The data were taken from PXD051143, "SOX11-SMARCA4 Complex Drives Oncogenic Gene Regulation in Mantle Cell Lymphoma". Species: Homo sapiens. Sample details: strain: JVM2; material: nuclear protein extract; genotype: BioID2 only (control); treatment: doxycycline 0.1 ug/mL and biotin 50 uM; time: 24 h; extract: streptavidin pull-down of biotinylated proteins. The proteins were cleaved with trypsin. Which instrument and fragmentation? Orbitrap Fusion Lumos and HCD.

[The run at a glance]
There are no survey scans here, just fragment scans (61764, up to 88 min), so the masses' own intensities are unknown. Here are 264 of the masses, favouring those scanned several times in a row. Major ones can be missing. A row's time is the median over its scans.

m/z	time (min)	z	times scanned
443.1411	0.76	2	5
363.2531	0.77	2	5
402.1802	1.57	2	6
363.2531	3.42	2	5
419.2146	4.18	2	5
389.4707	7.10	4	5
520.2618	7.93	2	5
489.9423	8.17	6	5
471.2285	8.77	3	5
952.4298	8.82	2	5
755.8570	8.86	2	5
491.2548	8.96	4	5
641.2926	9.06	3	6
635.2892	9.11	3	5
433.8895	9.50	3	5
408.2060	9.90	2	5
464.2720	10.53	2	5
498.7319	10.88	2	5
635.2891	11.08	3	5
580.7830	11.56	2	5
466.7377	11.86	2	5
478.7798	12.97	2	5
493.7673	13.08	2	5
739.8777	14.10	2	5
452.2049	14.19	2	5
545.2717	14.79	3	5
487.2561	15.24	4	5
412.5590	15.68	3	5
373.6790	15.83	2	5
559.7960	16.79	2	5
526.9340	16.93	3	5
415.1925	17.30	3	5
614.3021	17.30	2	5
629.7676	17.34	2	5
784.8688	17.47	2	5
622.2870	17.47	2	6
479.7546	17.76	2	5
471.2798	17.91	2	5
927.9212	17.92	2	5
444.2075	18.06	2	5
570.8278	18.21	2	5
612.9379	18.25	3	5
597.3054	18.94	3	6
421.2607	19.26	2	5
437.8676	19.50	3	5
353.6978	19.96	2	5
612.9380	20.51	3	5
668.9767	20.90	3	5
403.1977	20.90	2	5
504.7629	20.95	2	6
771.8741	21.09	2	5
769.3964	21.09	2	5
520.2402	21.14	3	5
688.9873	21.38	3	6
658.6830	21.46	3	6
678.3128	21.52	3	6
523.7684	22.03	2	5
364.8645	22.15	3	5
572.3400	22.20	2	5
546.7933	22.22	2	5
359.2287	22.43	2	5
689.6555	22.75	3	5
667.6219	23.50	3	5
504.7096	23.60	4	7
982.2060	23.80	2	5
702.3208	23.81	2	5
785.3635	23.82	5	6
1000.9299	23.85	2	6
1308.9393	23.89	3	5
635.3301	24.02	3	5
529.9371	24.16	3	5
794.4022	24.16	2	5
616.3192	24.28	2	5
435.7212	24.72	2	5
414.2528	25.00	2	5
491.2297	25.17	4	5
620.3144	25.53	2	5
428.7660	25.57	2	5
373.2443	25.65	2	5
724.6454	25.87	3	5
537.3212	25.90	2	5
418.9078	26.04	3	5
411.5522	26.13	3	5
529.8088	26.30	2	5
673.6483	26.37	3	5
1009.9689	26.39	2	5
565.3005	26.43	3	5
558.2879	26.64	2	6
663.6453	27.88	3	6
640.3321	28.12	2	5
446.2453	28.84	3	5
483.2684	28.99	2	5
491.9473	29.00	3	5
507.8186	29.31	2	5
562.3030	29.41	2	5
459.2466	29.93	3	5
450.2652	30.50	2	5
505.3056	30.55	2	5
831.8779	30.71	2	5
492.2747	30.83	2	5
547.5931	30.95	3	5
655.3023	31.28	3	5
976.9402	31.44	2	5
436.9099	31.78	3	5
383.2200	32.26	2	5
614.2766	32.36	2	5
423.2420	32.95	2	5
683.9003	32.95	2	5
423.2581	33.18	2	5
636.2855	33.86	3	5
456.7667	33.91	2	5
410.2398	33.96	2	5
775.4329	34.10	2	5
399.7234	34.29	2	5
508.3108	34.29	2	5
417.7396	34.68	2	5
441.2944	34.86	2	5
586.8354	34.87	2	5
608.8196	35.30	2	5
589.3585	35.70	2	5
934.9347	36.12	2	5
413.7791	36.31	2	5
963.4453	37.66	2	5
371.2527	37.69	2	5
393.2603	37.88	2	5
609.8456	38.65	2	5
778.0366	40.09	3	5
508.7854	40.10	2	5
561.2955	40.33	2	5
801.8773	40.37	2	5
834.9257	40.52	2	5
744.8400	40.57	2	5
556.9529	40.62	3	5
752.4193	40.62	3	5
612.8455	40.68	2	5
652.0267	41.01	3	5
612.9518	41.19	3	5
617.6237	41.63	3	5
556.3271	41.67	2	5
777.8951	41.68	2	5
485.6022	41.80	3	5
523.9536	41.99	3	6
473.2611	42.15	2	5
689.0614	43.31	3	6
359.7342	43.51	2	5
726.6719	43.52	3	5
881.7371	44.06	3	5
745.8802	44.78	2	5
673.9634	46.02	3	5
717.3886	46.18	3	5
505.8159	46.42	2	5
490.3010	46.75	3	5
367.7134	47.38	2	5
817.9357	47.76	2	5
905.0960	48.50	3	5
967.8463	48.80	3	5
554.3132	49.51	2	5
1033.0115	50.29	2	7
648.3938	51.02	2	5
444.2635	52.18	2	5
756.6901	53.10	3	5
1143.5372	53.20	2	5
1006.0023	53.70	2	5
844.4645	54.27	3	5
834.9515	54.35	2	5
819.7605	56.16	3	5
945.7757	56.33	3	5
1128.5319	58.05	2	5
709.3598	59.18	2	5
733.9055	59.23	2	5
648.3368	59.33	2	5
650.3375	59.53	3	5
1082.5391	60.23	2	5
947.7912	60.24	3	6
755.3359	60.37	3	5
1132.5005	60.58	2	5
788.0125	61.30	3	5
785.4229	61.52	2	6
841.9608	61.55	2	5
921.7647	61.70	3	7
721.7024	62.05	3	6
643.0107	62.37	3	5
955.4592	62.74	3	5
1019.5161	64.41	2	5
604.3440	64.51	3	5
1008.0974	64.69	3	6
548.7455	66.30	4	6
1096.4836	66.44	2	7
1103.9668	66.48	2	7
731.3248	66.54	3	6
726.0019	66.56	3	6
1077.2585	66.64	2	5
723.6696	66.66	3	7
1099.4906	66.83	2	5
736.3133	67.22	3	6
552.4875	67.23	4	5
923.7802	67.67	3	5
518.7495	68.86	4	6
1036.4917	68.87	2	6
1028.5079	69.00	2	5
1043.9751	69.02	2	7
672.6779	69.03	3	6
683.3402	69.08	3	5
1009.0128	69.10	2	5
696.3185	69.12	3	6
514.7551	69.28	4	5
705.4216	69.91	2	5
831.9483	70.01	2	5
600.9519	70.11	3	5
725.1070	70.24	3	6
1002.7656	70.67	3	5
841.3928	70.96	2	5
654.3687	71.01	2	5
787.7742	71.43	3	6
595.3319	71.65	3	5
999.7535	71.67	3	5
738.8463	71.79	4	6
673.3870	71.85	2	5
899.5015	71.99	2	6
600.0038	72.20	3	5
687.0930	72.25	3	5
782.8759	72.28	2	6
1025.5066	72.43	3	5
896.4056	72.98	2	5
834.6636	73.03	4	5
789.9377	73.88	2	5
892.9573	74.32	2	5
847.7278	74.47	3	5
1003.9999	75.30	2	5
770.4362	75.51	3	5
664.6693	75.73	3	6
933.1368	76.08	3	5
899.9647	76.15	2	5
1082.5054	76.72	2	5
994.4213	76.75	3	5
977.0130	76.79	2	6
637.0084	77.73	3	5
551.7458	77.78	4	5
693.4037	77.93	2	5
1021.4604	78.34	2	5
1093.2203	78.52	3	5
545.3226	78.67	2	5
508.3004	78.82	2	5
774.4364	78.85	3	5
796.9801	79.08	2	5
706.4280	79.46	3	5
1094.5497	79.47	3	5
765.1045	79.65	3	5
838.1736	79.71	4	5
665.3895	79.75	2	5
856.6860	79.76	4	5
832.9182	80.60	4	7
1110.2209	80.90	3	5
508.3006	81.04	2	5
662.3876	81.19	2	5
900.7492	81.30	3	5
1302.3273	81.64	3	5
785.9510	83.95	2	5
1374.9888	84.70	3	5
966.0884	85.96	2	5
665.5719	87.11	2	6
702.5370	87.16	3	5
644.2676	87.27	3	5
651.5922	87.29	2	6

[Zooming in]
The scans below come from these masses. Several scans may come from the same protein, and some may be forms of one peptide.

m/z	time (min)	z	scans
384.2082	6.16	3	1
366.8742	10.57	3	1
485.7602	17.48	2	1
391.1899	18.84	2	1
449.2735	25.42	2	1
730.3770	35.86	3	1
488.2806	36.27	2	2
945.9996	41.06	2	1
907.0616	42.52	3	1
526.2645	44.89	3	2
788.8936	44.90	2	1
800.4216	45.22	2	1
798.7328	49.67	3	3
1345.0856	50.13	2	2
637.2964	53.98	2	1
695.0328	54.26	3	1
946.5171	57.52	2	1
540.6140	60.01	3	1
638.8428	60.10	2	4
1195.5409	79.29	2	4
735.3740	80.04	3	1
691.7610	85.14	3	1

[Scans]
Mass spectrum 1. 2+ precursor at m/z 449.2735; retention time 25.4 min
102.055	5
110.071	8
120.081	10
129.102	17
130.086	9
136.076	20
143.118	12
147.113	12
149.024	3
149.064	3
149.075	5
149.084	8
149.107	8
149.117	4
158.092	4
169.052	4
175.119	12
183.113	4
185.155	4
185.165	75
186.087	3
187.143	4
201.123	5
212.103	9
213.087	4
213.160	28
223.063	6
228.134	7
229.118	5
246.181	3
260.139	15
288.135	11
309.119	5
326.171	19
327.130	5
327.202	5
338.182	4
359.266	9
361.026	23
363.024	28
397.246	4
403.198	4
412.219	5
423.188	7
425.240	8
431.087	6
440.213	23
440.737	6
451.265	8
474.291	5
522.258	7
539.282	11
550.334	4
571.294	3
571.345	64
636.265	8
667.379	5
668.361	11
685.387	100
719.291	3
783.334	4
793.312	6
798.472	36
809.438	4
Ions assigned: 685.39 [y6] | 185.17 [a2] | 571.35 [y5] | 798.47 [y7] | 213.16 [b2] | 440.21 [internal LNPD] | 326.17 [internal PDL] | 129.10 [y1-18] | 147.11 [y1] | 539.28 [b5] | 668.36 [y6-17] | 359.27 [y3] | 212.10 [internal NP] | 130.09 [y1-17] | 425.24 [internal PDLV] | 522.26 [b5-17] | 228.13 [internal LN] | 201.12 [internal DL-28] | 474.29 [y4] | 327.13 [internal NPD] | 229.12 [internal DL] | 667.38 [y6-18] | 327.20 [b3] | 213.09 [internal PD] | 246.18 [y2]
Call: VLNPDLVK
Match confidence: 0.99

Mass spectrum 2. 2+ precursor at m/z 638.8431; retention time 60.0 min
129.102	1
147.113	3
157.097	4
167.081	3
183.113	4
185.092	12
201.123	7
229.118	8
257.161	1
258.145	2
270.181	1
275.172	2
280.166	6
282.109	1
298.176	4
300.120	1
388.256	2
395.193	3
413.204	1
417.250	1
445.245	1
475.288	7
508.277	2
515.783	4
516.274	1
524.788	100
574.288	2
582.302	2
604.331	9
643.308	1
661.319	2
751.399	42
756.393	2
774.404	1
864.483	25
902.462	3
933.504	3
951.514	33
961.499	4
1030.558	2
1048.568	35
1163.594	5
Ions assigned: 524.79 [y9^2] | 751.40 [y6] | 1048.57 [y9] | 951.51 [y8] | 864.48 [y7] | 185.09 [internal PS] | 604.33 [y5] | 229.12 [b2] | 201.12 [a2] | 475.29 [y4] | 1163.59 [y10] | 298.18 [a3] | 157.10 [internal PS-28] | 515.78 [y9-18^2] | 395.19 [b4-18] | 167.08 [internal PS-18] | 147.11 [y1] | 933.50 [y8-18] | 275.17 [y2] | 574.29 [internal PSIFE] | 258.15 [y2-17] | 582.30 [y10^2] | 388.26 [y3] | 508.28 [b5-18] | 661.32 [internal PSIFES] | 1030.56 [y9-18] | 282.11 [internal DPS-18] | 257.16 [y2-18] | 413.20 [b4] | 129.10 [y1-18] | 445.25 [internal PSIF] | 300.12 [internal DPS] | 516.27 [y9-17^2]
Call: LDPSIFESLQK
Match confidence: 0.99

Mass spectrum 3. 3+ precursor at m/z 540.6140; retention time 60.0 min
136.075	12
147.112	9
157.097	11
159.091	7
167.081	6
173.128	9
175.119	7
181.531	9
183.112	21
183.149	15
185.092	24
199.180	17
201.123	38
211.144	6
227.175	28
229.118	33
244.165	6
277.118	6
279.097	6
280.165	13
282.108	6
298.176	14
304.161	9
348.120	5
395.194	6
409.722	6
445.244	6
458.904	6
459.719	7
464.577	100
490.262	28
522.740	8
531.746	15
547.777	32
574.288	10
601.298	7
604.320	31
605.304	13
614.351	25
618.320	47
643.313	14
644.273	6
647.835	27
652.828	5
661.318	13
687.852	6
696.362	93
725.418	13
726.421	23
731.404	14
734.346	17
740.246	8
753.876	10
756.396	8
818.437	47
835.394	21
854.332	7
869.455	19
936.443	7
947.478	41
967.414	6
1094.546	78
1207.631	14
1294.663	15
Compared with scan 2, this peptide measures about 343.15 Da heavier. Shared peaks include scan 2's b2. Shifted by that mass: that scan's y1 to 490.26 (y3 here), y2 to 618.32 (y4 here), y3 to 731.40 (y5 here), y4 to 818.44 (y6 here), y5 to 947.48 (y7 here).
Ions assigned: 464.58 [y11^3] | 696.36 [y11^2] | 1094.55 [y8] | 618.32 [y4] | 818.44 [y6] | 947.48 [y7] | 201.12 [a2] | 229.12 [b2] | 547.78 [y8^2] | 604.32 [y9^2] | 490.26 [y3] | 647.84 [y10^2] | 185.09 [internal PS] | 1294.66 [y10] | 298.18 [a3] | 731.40 [y5] | 1207.63 [y9] | 661.32 [internal PSIFES] | 157.10 [internal PS-28] | 574.29 [internal PSIFE] | 753.88 [y12^2] | 304.16 [y2] | 601.30 [y4-17] | 175.12 [y1] | 167.08 [internal PS-18] | 409.72 [y6^2] | 395.19 [b4-18] | 277.12 [internal FE] | 445.24 [internal PSIF] | 687.85 [y11-17^2]
Call: LDPSIFESLQK(cm)ER
Match confidence: 0.75

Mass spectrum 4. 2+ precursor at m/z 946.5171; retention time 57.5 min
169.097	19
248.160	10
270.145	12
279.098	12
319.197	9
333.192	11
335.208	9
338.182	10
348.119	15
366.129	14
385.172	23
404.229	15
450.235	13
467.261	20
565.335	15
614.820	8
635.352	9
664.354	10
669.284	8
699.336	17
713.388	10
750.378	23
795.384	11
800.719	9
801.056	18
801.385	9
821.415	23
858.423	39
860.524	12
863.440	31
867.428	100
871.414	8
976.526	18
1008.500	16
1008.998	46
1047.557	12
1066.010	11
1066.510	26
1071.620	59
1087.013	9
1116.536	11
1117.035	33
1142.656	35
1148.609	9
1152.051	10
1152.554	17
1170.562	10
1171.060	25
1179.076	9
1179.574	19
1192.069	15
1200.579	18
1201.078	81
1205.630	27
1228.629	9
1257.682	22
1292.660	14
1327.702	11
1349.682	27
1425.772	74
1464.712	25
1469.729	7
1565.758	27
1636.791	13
Ions assigned: 1425.77 [y14] | 1071.62 [y10] | 1142.66 [y11] | 750.38 [b7] | 821.42 [b8] | 1257.68 [y12] | 467.26 [b4] | 565.34 [y5] | 450.24 [b4-17] | 860.52 [y8] | 1327.70 [b13] | 248.16 [y2] | 713.39 [y14^2] | 664.35 [b13^2] | 635.35 [b6] | 319.20 [y3] | 335.21 [b3-18] | 1228.63 [b12] | 614.82 [b12^2]
Call: (pyro)-QKLNPADAPNPVVFVATK
Match confidence: 0.99

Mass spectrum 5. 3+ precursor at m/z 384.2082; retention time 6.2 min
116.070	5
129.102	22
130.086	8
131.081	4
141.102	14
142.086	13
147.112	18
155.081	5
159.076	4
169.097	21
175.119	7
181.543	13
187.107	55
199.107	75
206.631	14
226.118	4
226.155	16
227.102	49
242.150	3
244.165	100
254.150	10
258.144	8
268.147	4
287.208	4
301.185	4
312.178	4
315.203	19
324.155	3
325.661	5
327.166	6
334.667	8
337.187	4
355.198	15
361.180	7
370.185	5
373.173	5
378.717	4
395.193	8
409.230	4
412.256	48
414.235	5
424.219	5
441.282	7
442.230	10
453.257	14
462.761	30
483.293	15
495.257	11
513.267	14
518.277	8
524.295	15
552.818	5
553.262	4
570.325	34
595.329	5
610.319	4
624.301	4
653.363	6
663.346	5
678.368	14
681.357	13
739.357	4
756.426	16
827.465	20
Ions assigned: 244.17 [y2] | 199.11 [a2] | 227.10 [b2] | 412.26 [y4] | 570.33 [y6] | 462.76 [y9^2] | 129.10 [y1-18] | 169.10 [internal AP] | 827.47 [y8] | 315.20 [y3] | 147.11 [y1] | 226.16 [y2-18] | 483.29 [y5] | 355.20 [internal PSK(ac)] | 206.63 [y4^2] | 513.27 [internal PSK(ac)SA] | 141.10 [internal AP-28] | 442.23 [internal PSK(ac)S] | 130.09 [y1-17] | 518.28 [y10-18^2] | 334.67 [b6^2] | 258.14 [internal SK(ac)] | 361.18 [b7-18^2] | 327.17 [internal SAPA] | 414.24 [y8^2] | 370.19 [b7^2] | 325.66 [b6-18^2] | 739.36 [b7] | 159.08 [internal SA] | 131.08 [internal SA-28] | 337.19 [internal APAP] | 610.32 [internal PSK(ac)SAP] | 242.15 [y5^2] | 324.16 [b3]
Call: PEPSK(ac)SAPAPK
Match confidence: 0.99

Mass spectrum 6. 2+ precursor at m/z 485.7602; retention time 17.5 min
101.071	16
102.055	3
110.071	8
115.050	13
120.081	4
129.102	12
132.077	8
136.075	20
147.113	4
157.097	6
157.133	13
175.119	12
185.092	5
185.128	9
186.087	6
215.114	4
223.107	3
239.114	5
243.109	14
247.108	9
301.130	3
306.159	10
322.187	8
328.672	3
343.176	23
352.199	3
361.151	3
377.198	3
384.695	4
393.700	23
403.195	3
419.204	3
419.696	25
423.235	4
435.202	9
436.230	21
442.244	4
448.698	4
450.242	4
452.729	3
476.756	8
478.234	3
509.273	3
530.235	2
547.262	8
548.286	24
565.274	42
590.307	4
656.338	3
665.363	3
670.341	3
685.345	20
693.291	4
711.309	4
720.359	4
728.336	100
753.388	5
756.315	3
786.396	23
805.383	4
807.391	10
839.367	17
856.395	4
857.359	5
Ions assigned: 548.29 [y4] | 343.18 [y5^2] | 393.70 [y6^2] | 786.40 [y6] | 685.35 [y5] | 157.13 [a2] | 175.12 [y1] | 306.16 [y2] | 435.20 [y3] | 185.13 [b2] | 476.76 [precursor-18^2] | 110.07 [immonium H] | 384.70 [y6-18^2] | 450.24 [y7^2] | 423.24 [b4] | 352.20 [internal LTH] | 102.06 [immonium E] | 665.36 [b6]
Call: ALTHLEMR
Match confidence: 0.99
Probably mixed in: GGQYENFR, charge 2, m/z 485.72; its peaks: 115.05 [b2] | 243.11 [b3] | 322.19 [y2] | 436.23 [y3] | 565.27 [y4] | 728.34 [y5] | 856.40 [y6]

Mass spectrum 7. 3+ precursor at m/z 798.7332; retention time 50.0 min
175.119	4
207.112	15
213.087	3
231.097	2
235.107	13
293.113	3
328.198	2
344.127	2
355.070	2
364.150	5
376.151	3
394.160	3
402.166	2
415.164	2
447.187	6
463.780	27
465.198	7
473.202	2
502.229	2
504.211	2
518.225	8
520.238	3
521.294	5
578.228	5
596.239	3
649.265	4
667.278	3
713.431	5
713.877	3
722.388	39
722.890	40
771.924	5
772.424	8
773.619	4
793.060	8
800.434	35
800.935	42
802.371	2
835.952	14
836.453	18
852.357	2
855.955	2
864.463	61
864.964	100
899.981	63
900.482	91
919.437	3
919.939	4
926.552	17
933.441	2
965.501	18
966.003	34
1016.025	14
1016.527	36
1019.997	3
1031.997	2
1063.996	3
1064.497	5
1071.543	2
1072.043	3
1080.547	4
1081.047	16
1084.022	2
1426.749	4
Ions assigned: 864.96 [y18^2 iso1] | 900.48 [y19^2 iso1] | 899.98 [y19^2] | 864.46 [y18^2] | 800.94 [y16^2 iso1] | 722.89 [y14^2 iso1] | 722.39 [y14^2] | 800.43 [y16^2] | 966.00 [y20^2 iso1] | 463.78 [y9^2] | 965.50 [y20^2] | 836.45 [y17^2 iso1] | 926.55 [y9] | 207.11 [a2] | 1016.03 [y21^2] | 835.95 [y17^2] | 235.11 [b2] | 793.06 [precursor-17^3] | 518.23 [internal PFSAN(deam)] | 772.42 [y15^2 iso1] | 465.20 [b4] | 447.19 [b4-18] | 771.92 [y15^2] | 713.43 [y7] | 578.23 [b5-18] | 364.15 [b3] | 521.29 [y10^2] | 649.27 [b6-18] | 1080.55 [y22^2] | 175.12 [y1] | 1426.75 [y14-17] | 667.28 [b6] | 1072.04 [y22-17^2] | 596.24 [b5] | 213.09 [internal ET-18] | 713.88 [y14-17^2] | 394.16 [internal YET] | 376.15 [internal YET-18] | 293.11 [internal YE] | 852.36 [b9] | 855.96 [y18-17^2] | 231.10 [internal ET] | 1071.54 [y22-18^2] | 328.20 [y3-17]
Call: AYETMAGAGVPFSAN(deam)GRPLASGIR
Match confidence: 0.99

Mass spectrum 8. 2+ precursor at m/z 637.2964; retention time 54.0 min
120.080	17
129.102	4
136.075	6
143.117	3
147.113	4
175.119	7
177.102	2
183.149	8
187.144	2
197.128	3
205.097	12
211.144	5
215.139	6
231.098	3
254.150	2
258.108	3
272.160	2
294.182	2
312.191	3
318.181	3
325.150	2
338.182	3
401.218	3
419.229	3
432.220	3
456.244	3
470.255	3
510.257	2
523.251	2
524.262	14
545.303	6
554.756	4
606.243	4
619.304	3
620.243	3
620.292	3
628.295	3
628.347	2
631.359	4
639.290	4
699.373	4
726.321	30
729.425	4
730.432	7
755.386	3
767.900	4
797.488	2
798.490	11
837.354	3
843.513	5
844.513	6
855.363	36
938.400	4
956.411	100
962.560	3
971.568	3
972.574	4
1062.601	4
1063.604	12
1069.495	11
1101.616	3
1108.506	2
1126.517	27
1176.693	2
Ions assigned: 956.41 [y7] | 855.36 [y6] | 726.32 [y5] | 1126.52 [y9] | 120.08 [immonium F] | 524.26 [y3] | 205.10 [b2] | 1069.50 [y8] | 175.12 [y1] | 136.08 [immonium Y] | 215.14 [internal IT] | 938.40 [y7-18] | 639.29 [y4] | 554.76 [y9-18^2] | 837.35 [y6-18] | 197.13 [internal IT-18] | 318.18 [b3] | 628.30 [precursor-18^2] | 401.22 [b4-18] | 231.10 [internal TE] | 419.23 [b4] | 338.18 [y2] | 272.16 [internal GIT] | 254.15 [internal GIT-18] | 177.10 [a2] | 187.14 [internal IT-28] | 1108.51 [y9-18]
Call: FGITESDWYR
Match confidence: 0.99

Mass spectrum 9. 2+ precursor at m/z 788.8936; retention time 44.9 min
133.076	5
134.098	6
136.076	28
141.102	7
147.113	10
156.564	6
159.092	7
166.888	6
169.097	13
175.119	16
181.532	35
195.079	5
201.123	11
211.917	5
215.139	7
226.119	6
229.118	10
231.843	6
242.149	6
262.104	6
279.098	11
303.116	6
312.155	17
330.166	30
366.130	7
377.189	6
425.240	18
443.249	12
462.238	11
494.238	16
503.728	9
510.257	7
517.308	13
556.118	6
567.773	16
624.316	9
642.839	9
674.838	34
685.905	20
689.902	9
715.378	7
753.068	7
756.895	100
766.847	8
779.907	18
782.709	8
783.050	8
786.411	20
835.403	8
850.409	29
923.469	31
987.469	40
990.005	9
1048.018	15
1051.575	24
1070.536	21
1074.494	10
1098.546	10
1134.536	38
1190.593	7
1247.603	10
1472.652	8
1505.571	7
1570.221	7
Ions assigned: 756.90 [precursor-64^2] | 987.47 [y8] | 1134.54 [y9] | 674.84 [y11^2] | 923.47 [y8-64] | 330.17 [b3] | 850.41 [y7] | 1070.54 [y9-64] | 786.41 [y7-64] | 425.24 [b4-18] | 312.16 [b3-18] | 175.12 [y1] | 567.77 [y9^2] | 494.24 [y8^2] | 517.31 [y4] | 443.25 [b4] | 462.24 [y8-64^2] | 201.12 [a2] | 229.12 [b2] | 624.32 [y10^2] | 642.84 [y11-64^2] | 715.38 [y6-64]
Call: DITLFHAM(ox)DTLQR
Match confidence: 0.99

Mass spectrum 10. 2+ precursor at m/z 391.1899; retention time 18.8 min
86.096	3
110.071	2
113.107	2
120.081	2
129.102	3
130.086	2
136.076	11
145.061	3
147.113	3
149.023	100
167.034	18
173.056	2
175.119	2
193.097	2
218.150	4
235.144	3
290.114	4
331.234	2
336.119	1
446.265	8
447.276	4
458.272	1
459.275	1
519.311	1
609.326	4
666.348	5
Ions assigned: 136.08 [immonium Y] | 446.27 [y4] | 666.35 [y6] | 218.15 [y2] | 609.33 [y5] | 147.11 [y1] | 86.10 [immonium L/I] | 129.10 [y1-18] | 145.06 [a2] | 331.23 [y3] | 173.06 [b2] | 130.09 [y1-17] | 336.12 [b3]
Call: N(deam)GYDLAK
Match confidence: 0.99

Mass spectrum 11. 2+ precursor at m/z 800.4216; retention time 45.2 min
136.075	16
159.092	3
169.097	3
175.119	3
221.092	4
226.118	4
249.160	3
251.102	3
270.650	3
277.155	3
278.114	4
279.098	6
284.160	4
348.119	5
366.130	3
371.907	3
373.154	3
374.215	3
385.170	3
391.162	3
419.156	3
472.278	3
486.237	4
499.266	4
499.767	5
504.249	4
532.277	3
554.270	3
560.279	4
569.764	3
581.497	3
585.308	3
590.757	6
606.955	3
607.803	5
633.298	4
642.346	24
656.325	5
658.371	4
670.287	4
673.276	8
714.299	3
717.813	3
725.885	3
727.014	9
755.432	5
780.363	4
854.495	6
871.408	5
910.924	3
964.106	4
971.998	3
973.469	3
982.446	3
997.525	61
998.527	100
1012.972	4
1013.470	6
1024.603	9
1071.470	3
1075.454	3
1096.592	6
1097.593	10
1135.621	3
Ions assigned: 997.53 [y9] | 1096.59 [y10] | 486.24 [b5-18] | 504.25 [b5] | 499.27 [y9^2] | 658.37 [y5] | 585.31 [b6-18] | 175.12 [y1] | 391.16 [b4] | 373.15 [b4-18]
Call: AMSTLVPQGGPVLC(pam)R
Match confidence: 0.35

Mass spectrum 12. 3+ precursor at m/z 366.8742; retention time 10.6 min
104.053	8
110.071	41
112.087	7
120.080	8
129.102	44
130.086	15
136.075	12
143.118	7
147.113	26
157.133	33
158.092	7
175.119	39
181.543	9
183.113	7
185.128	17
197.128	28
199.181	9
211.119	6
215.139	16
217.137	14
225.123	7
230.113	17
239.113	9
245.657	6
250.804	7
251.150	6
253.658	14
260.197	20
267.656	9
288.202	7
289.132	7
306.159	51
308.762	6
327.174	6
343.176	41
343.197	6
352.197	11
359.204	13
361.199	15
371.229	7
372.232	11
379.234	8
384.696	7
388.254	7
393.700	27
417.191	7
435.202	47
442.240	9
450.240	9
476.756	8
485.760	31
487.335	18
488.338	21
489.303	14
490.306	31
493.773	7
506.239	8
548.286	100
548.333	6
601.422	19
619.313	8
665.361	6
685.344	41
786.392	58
Compared with scan 6, this peptide measures about 128.09 Da heavier. The peaks in common include scan 6's y2, y3, y4, y5, y5^2, y6, y6^2 and y7^2.
Ions assigned: 548.29 [y4] | 786.39 [y6] | 306.16 [y2] | 435.20 [y3] | 110.07 [immonium H] | 685.34 [y5] | 343.18 [y5^2] | 175.12 [y1] | 157.13 [internal AL-28] | 485.76 [y8^2] | 197.13 [internal LT-18] | 393.70 [y6^2] | 185.13 [internal AL] | 215.14 [internal LT] | 361.20 [precursor-17^3] | 352.20 [internal LTH] | 239.11 [internal TH] | 450.24 [y7^2] | 267.66 [b5-17^2] | 476.76 [y8-18^2] | 104.05 [immonium M] | 289.13 [y2-17] | 384.70 [y6-18^2] | 183.11 [b2-17] | 417.19 [y3-18] | 112.09 [immonium R-17] | 158.09 [y1-17] | 211.12 [internal TH-28] | 251.15 [internal HL]
Call: KALTHLEMR
Match confidence: 0.99

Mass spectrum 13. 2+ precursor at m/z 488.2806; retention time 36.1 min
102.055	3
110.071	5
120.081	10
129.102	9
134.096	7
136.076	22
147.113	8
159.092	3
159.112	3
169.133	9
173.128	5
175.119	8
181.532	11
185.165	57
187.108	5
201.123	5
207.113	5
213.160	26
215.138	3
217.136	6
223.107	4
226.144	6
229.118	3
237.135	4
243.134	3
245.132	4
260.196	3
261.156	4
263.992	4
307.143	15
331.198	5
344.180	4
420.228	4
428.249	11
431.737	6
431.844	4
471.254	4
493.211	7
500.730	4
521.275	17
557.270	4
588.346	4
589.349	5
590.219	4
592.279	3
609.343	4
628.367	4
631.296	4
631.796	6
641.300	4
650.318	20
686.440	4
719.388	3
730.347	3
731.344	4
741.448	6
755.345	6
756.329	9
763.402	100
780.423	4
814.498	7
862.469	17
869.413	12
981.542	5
Ions assigned: 763.40 [y6] | 185.17 [a2] | 213.16 [b2] | 650.32 [y5] | 862.47 [y7] | 521.28 [y4] | 307.14 [y2] | 129.10 [y1-18] | 147.11 [y1] | 431.74 [y7^2] | 420.23 [y3] | 344.18 [internal LET] | 215.14 [internal TL] | 102.06 [immonium E] | 243.13 [internal LE]
Call: LVLETLC(cam)K
Match confidence: 0.99

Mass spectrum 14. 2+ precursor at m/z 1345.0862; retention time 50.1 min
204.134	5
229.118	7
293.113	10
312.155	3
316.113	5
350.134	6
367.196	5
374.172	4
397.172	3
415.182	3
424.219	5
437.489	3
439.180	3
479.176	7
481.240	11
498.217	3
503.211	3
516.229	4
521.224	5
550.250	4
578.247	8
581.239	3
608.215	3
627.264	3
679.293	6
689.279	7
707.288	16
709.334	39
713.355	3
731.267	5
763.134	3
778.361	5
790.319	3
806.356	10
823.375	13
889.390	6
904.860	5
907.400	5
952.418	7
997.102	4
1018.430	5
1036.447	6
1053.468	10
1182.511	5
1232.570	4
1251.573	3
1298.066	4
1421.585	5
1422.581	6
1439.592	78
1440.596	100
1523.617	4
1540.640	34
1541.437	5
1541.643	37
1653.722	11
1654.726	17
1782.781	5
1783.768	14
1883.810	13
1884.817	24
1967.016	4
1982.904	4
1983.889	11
Ions assigned: 1440.60 [y13 iso1] | 1439.59 [y13] | 709.33 [y7] | 1541.64 [y14 iso1] | 1540.64 [y14] | 1884.82 [y17 iso1] | 1654.73 [y15 iso1] | 707.29 [b6] | 823.38 [y8] | 1883.81 [y17] | 481.24 [y5] | 1653.72 [y15] | 806.36 [b7] | 1053.47 [y10] | 293.11 [internal YE] | 578.25 [b5] | 479.18 [internal YEGE] | 229.12 [b2] | 952.42 [y9] | 689.28 [b6-18] | 679.29 [a6] | 1036.45 [b9] | 1422.58 [y13-18 iso1] | 350.13 [internal YEG] | 889.39 [b8-18] | 1182.51 [y11] | 1018.43 [b9-18] | 907.40 [b8] | 731.27 [internal PC(cam)ETEN] | 1782.78 [y16] | 367.20 [y3] | 778.36 [a7] | 204.13 [y2] | 1421.59 [y13-18] | 521.22 [b4] | 424.22 [y4] | 316.11 [internal EGE] | 550.25 [a5] | 374.17 [b3-18] | 1523.62 [y14-17] | 1232.57 [b11-18] | 503.21 [b4-18] | 415.18 [internal EGEV]
Call: EVYEGEVTELTPC(cam)ETENPMGGYGK
Match confidence: 0.99

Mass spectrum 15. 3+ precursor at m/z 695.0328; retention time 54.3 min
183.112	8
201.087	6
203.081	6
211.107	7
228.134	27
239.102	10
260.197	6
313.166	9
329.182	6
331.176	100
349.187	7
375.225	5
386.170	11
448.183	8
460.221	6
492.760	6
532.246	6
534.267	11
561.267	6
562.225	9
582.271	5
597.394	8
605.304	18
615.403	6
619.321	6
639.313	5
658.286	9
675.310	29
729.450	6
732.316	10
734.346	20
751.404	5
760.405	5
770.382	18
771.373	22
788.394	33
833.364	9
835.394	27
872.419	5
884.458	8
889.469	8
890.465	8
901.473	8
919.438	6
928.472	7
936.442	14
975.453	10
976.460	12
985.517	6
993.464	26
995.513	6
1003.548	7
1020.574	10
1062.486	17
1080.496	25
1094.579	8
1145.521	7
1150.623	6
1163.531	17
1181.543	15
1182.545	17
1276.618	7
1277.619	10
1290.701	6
Ions assigned: 228.13 [b2] | 1094.58 [y9] | 211.11 [b2-17] | 928.47 [y17^2] | 995.51 [y8] | 1290.70 [y11] | 619.32 [y17^3] | 751.40 [y13^2] | 872.42 [b9-18]
Call: LNPADAPNPVVFVATK(cm)DTR
Match confidence: 0.35

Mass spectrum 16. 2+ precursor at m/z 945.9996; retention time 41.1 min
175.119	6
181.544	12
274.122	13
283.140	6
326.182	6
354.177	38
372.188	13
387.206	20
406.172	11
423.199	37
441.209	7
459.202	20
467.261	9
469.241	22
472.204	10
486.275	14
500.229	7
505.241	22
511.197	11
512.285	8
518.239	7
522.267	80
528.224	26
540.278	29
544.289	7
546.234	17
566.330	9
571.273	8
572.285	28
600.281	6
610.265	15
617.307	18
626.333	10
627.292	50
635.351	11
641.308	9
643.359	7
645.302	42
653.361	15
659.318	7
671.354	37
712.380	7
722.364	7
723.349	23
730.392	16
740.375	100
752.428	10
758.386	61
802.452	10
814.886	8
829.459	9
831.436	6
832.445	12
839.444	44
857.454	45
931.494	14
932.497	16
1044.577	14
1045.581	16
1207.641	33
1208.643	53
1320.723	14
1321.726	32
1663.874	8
Ions assigned: 1207.64 [y11] | 932.50 [y9 iso1] | 1045.58 [y10 iso1] | 931.49 [y9] | 1320.72 [y12] | 1044.58 [y10] | 802.45 [y8] | 472.20 [b5] | 571.27 [b6] | 175.12 [y1]
Call: VEAGDVIYIEANSGAVKR
Match confidence: 0.90

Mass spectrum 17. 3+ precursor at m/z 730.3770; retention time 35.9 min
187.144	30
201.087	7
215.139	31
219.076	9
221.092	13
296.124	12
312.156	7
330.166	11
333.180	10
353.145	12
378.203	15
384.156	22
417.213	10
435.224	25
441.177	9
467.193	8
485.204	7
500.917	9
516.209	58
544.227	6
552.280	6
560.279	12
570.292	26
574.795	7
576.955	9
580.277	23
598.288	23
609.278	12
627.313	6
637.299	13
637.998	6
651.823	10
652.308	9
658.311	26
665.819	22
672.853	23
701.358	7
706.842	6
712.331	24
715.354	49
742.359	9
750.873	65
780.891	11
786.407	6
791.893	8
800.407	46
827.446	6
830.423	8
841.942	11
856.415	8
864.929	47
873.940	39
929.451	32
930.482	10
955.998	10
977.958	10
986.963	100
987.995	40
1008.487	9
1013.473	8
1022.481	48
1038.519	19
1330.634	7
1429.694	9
Ions assigned: 864.93 [y15-18^2] | 988.00 [y17^2] | 873.94 [y15^2] | 215.14 [b2] | 187.14 [a2] | 672.85 [y11^2] | 1038.52 [y18^2] | 841.94 [y15-64^2] | 780.89 [y13^2] | 330.17 [b3] | 956.00 [y17-64^2] | 930.48 [y16^2] | 830.42 [y14^2] | 312.16 [b3-18] | 827.45 [y7]
Call: LTDISVTDPEKYPHM(ox)LSVK
Match confidence: 0.90

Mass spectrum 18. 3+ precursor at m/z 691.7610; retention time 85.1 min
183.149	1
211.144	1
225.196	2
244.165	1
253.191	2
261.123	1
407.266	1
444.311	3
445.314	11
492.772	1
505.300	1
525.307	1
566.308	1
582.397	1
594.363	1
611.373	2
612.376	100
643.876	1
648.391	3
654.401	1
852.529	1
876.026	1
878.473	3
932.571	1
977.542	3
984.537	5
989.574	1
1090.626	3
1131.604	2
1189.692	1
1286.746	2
Ions assigned: -
Call: no reliable match

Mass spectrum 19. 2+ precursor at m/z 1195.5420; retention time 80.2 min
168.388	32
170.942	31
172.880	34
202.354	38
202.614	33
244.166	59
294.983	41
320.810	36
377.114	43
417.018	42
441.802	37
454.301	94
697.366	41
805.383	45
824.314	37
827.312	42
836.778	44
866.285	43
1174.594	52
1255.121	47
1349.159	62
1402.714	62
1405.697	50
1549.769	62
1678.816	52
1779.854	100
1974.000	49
Ions assigned: 1779.85 [y15] | 454.30 [y4] | 1402.71 [y12] | 1549.77 [y13] | 244.17 [y2] | 1678.82 [y14] | 1174.59 [y10] | 377.11 [b3]
Call: C(cam)DTYATEFDLEAEEYVPLPK
Match confidence: 0.90

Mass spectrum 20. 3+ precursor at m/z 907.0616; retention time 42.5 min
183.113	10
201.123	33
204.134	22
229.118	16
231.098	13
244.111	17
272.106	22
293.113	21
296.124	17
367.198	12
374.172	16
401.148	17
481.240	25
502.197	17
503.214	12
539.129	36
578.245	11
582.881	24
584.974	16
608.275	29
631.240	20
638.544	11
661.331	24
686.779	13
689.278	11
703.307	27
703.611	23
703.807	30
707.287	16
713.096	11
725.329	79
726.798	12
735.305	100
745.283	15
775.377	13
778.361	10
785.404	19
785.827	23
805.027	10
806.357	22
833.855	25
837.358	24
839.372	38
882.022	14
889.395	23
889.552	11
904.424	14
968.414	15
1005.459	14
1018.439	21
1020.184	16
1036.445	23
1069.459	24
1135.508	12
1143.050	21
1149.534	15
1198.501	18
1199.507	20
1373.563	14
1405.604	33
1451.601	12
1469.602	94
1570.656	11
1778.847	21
Relative to scan 14, this peptide measures about 30.01 Da heavier. The peaks in common include scan 14's b2, b5, b6, b7, b9, y2, y3 and y5. Moved by the same mass: scan 14's y13 to 1469.60, y14 to 1570.66.
Ions assigned: 735.31 [y13^2] | 1469.60 [y13] | 725.33 [y7] | 839.37 [y8] | 1405.60 [y13-64] | 201.12 [a2] | 703.81 [y13-64^2 iso1] | 703.31 [y13-64^2] | 833.86 [y15-17^2] | 481.24 [y5] | 661.33 [y7-64] | 1069.46 [y10] | 785.83 [y14^2] | 1036.45 [b9] | 889.40 [b8-18] | 806.36 [b7] | 204.13 [y2] | 293.11 [internal YE] | 1018.44 [b9-18] | 631.24 [internal PC(cam)E(me)TE] | 401.15 [internal PC(cam)E(me)] | 502.20 [internal TPC(cam)E(me)] | 229.12 [b2] | 374.17 [b3-18] | 707.29 [b6] | 968.41 [y9] | 1149.53 [b10] | 745.28 [internal PC(cam)E(me)TEN] | 1005.46 [y10-64] | 231.10 [internal TE] | 686.78 [y12^2] | 775.38 [y8-64] | 367.20 [y3] | 503.21 [b4-18] | 726.80 [y13-17^2] | 1451.60 [y13-18] | 689.28 [b6-18] | 1570.66 [y14] | 578.25 [b5] | 778.36 [a7]
Call: EVYEGEVTELTPC(cam)E(me)TENPM(ox)GGYGK
Match confidence: 0.75

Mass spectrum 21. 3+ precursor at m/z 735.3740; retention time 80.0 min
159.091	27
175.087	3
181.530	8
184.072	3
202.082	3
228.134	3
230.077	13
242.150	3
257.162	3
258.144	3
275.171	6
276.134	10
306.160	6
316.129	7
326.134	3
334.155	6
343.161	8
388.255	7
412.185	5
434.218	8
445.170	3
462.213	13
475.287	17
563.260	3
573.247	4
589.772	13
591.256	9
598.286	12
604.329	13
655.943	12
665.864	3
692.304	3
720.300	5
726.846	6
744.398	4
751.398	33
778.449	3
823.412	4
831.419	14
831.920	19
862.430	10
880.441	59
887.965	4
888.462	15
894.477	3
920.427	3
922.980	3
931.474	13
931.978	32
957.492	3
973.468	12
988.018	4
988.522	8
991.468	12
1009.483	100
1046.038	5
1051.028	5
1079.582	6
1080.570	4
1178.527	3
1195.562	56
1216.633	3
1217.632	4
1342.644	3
Ions assigned: 831.92 [y14^2 iso1] | 831.42 [y14^2] | 931.47 [y16^2] | 230.08 [b2] | 988.52 [y17^2 iso1] | 343.16 [b3] | 1079.58 [y9] | 412.19 [b4-18] | 1217.63 [y10 iso1] | 744.40 [y13^2] | 988.02 [y17^2] | 887.97 [y15^2] | 202.08 [a2] | 778.45 [y6] | 1216.63 [y10] | 326.13 [b3-17]
Call: NDLSIC(pam)GTLHSVDQYLNIK
Match confidence: 0.40

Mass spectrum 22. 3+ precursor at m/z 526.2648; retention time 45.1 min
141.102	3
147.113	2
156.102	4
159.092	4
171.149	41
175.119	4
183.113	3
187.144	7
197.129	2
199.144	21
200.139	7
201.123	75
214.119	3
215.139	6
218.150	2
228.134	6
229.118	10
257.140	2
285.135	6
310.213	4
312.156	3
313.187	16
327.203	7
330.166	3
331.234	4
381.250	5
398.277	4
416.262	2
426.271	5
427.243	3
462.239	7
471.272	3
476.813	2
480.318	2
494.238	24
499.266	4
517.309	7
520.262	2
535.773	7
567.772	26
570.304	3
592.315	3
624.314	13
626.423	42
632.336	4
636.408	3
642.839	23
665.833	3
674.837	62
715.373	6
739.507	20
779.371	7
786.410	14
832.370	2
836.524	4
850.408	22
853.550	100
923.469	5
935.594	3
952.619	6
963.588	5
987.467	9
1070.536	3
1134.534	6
The same neutral mass as scan 9, at another charge and at about the same time. Recurring here: that scan's y4, y7, y8, y8^2, y9, y9^2, y10^2 and y11^2.
Ions assigned: 201.12 [a2] | 674.84 [y11^2] | 567.77 [y9^2] | 494.24 [y8^2] | 642.84 [y11-64^2] | 850.41 [y7] | 786.41 [y7-64] | 624.31 [y10^2] | 229.12 [b2] | 987.47 [y8] | 462.24 [y8-64^2] | 517.31 [y4] | 779.37 [y6] | 535.77 [y9-64^2] | 715.37 [y6-64] | 1134.53 [y9] | 923.47 [y8-64] | 499.27 [internal TLFH] | 175.12 [y1] | 632.34 [y5] | 1070.54 [y9-64] | 665.83 [y11-18^2] | 312.16 [b3-18] | 592.32 [y10-64^2] | 330.17 [b3] | 520.26 [precursor-18^3] | 416.26 [y3]
Call: DITLFHAM(ox)DTLQR
Match confidence: 0.99

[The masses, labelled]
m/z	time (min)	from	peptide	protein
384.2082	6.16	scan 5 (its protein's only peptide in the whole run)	PEPSK(ac)SAPAPK	H2BC15 (or a close relative) (rests on one peptide)
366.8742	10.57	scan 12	KALTHLEMR	MTA2
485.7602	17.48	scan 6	ALTHLEMR	MTA2
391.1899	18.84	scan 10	N(deam)GYDLAK	MTA2
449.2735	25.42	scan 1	VLNPDLVK	MYBL2
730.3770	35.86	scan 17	LTDISVTDPEKYPHM(ox)LSVK	LSM2
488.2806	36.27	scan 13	LVLETLC(cam)K	ARID1B
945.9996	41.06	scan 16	VEAGDVIYIEANSGAVKR	RUVBL1
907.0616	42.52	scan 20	EVYEGEVTELTPC(cam)E(me)TENPM(ox)GGYGK (uncertain)	RUVBL1, if the peptide is right
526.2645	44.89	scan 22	DITLFHAM(ox)DTLQR	MTA2
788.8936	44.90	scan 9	DITLFHAM(ox)DTLQR	MTA2
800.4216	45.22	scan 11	AMSTLVPQGGPVLC(pam)R (only a guess)	MTA2, if the peptide is right
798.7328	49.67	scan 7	AYETMAGAGVPFSAN(deam)GRPLASGIR	MTA2
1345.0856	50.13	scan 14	EVYEGEVTELTPC(cam)ETENPMGGYGK	RUVBL1
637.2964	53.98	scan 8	FGITESDWYR	BANP
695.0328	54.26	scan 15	LNPADAPNPVVFVATK(cm)DTR (only a guess)	MTA2, if the peptide is right
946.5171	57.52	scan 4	(pyro)-QKLNPADAPNPVVFVATK	MTA2
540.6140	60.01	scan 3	LDPSIFESLQK(cm)ER (uncertain)	RUVBL1, if the peptide is right
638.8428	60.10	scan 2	LDPSIFESLQK	RUVBL1
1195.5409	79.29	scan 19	C(cam)DTYATEFDLEAEEYVPLPK	RUVBL1
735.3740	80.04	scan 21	NDLSIC(pam)GTLHSVDQYLNIK (only a guess)	LSM2, if the peptide is right
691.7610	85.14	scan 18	unassigned	-

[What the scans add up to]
- Scans 2, 14, 16 and 19: 4 peptides of RuvB-like 1 (RUVBL1, Q9Y265). These scans cover residues 129-152, 172-182, 185-202 and 206-225 of its 456 residues. Scans 3 and 20 may belong here too.
- Scans 4, 6, 7, 9, 10, 12 and 22: 6 peptides of Metastasis-associated protein MTA2 (MTA2, O94776). These scans cover residues 228-247, 561-584, 594-611 and 618-626 of its 668 residues. Scans 11 and 15 may belong here too.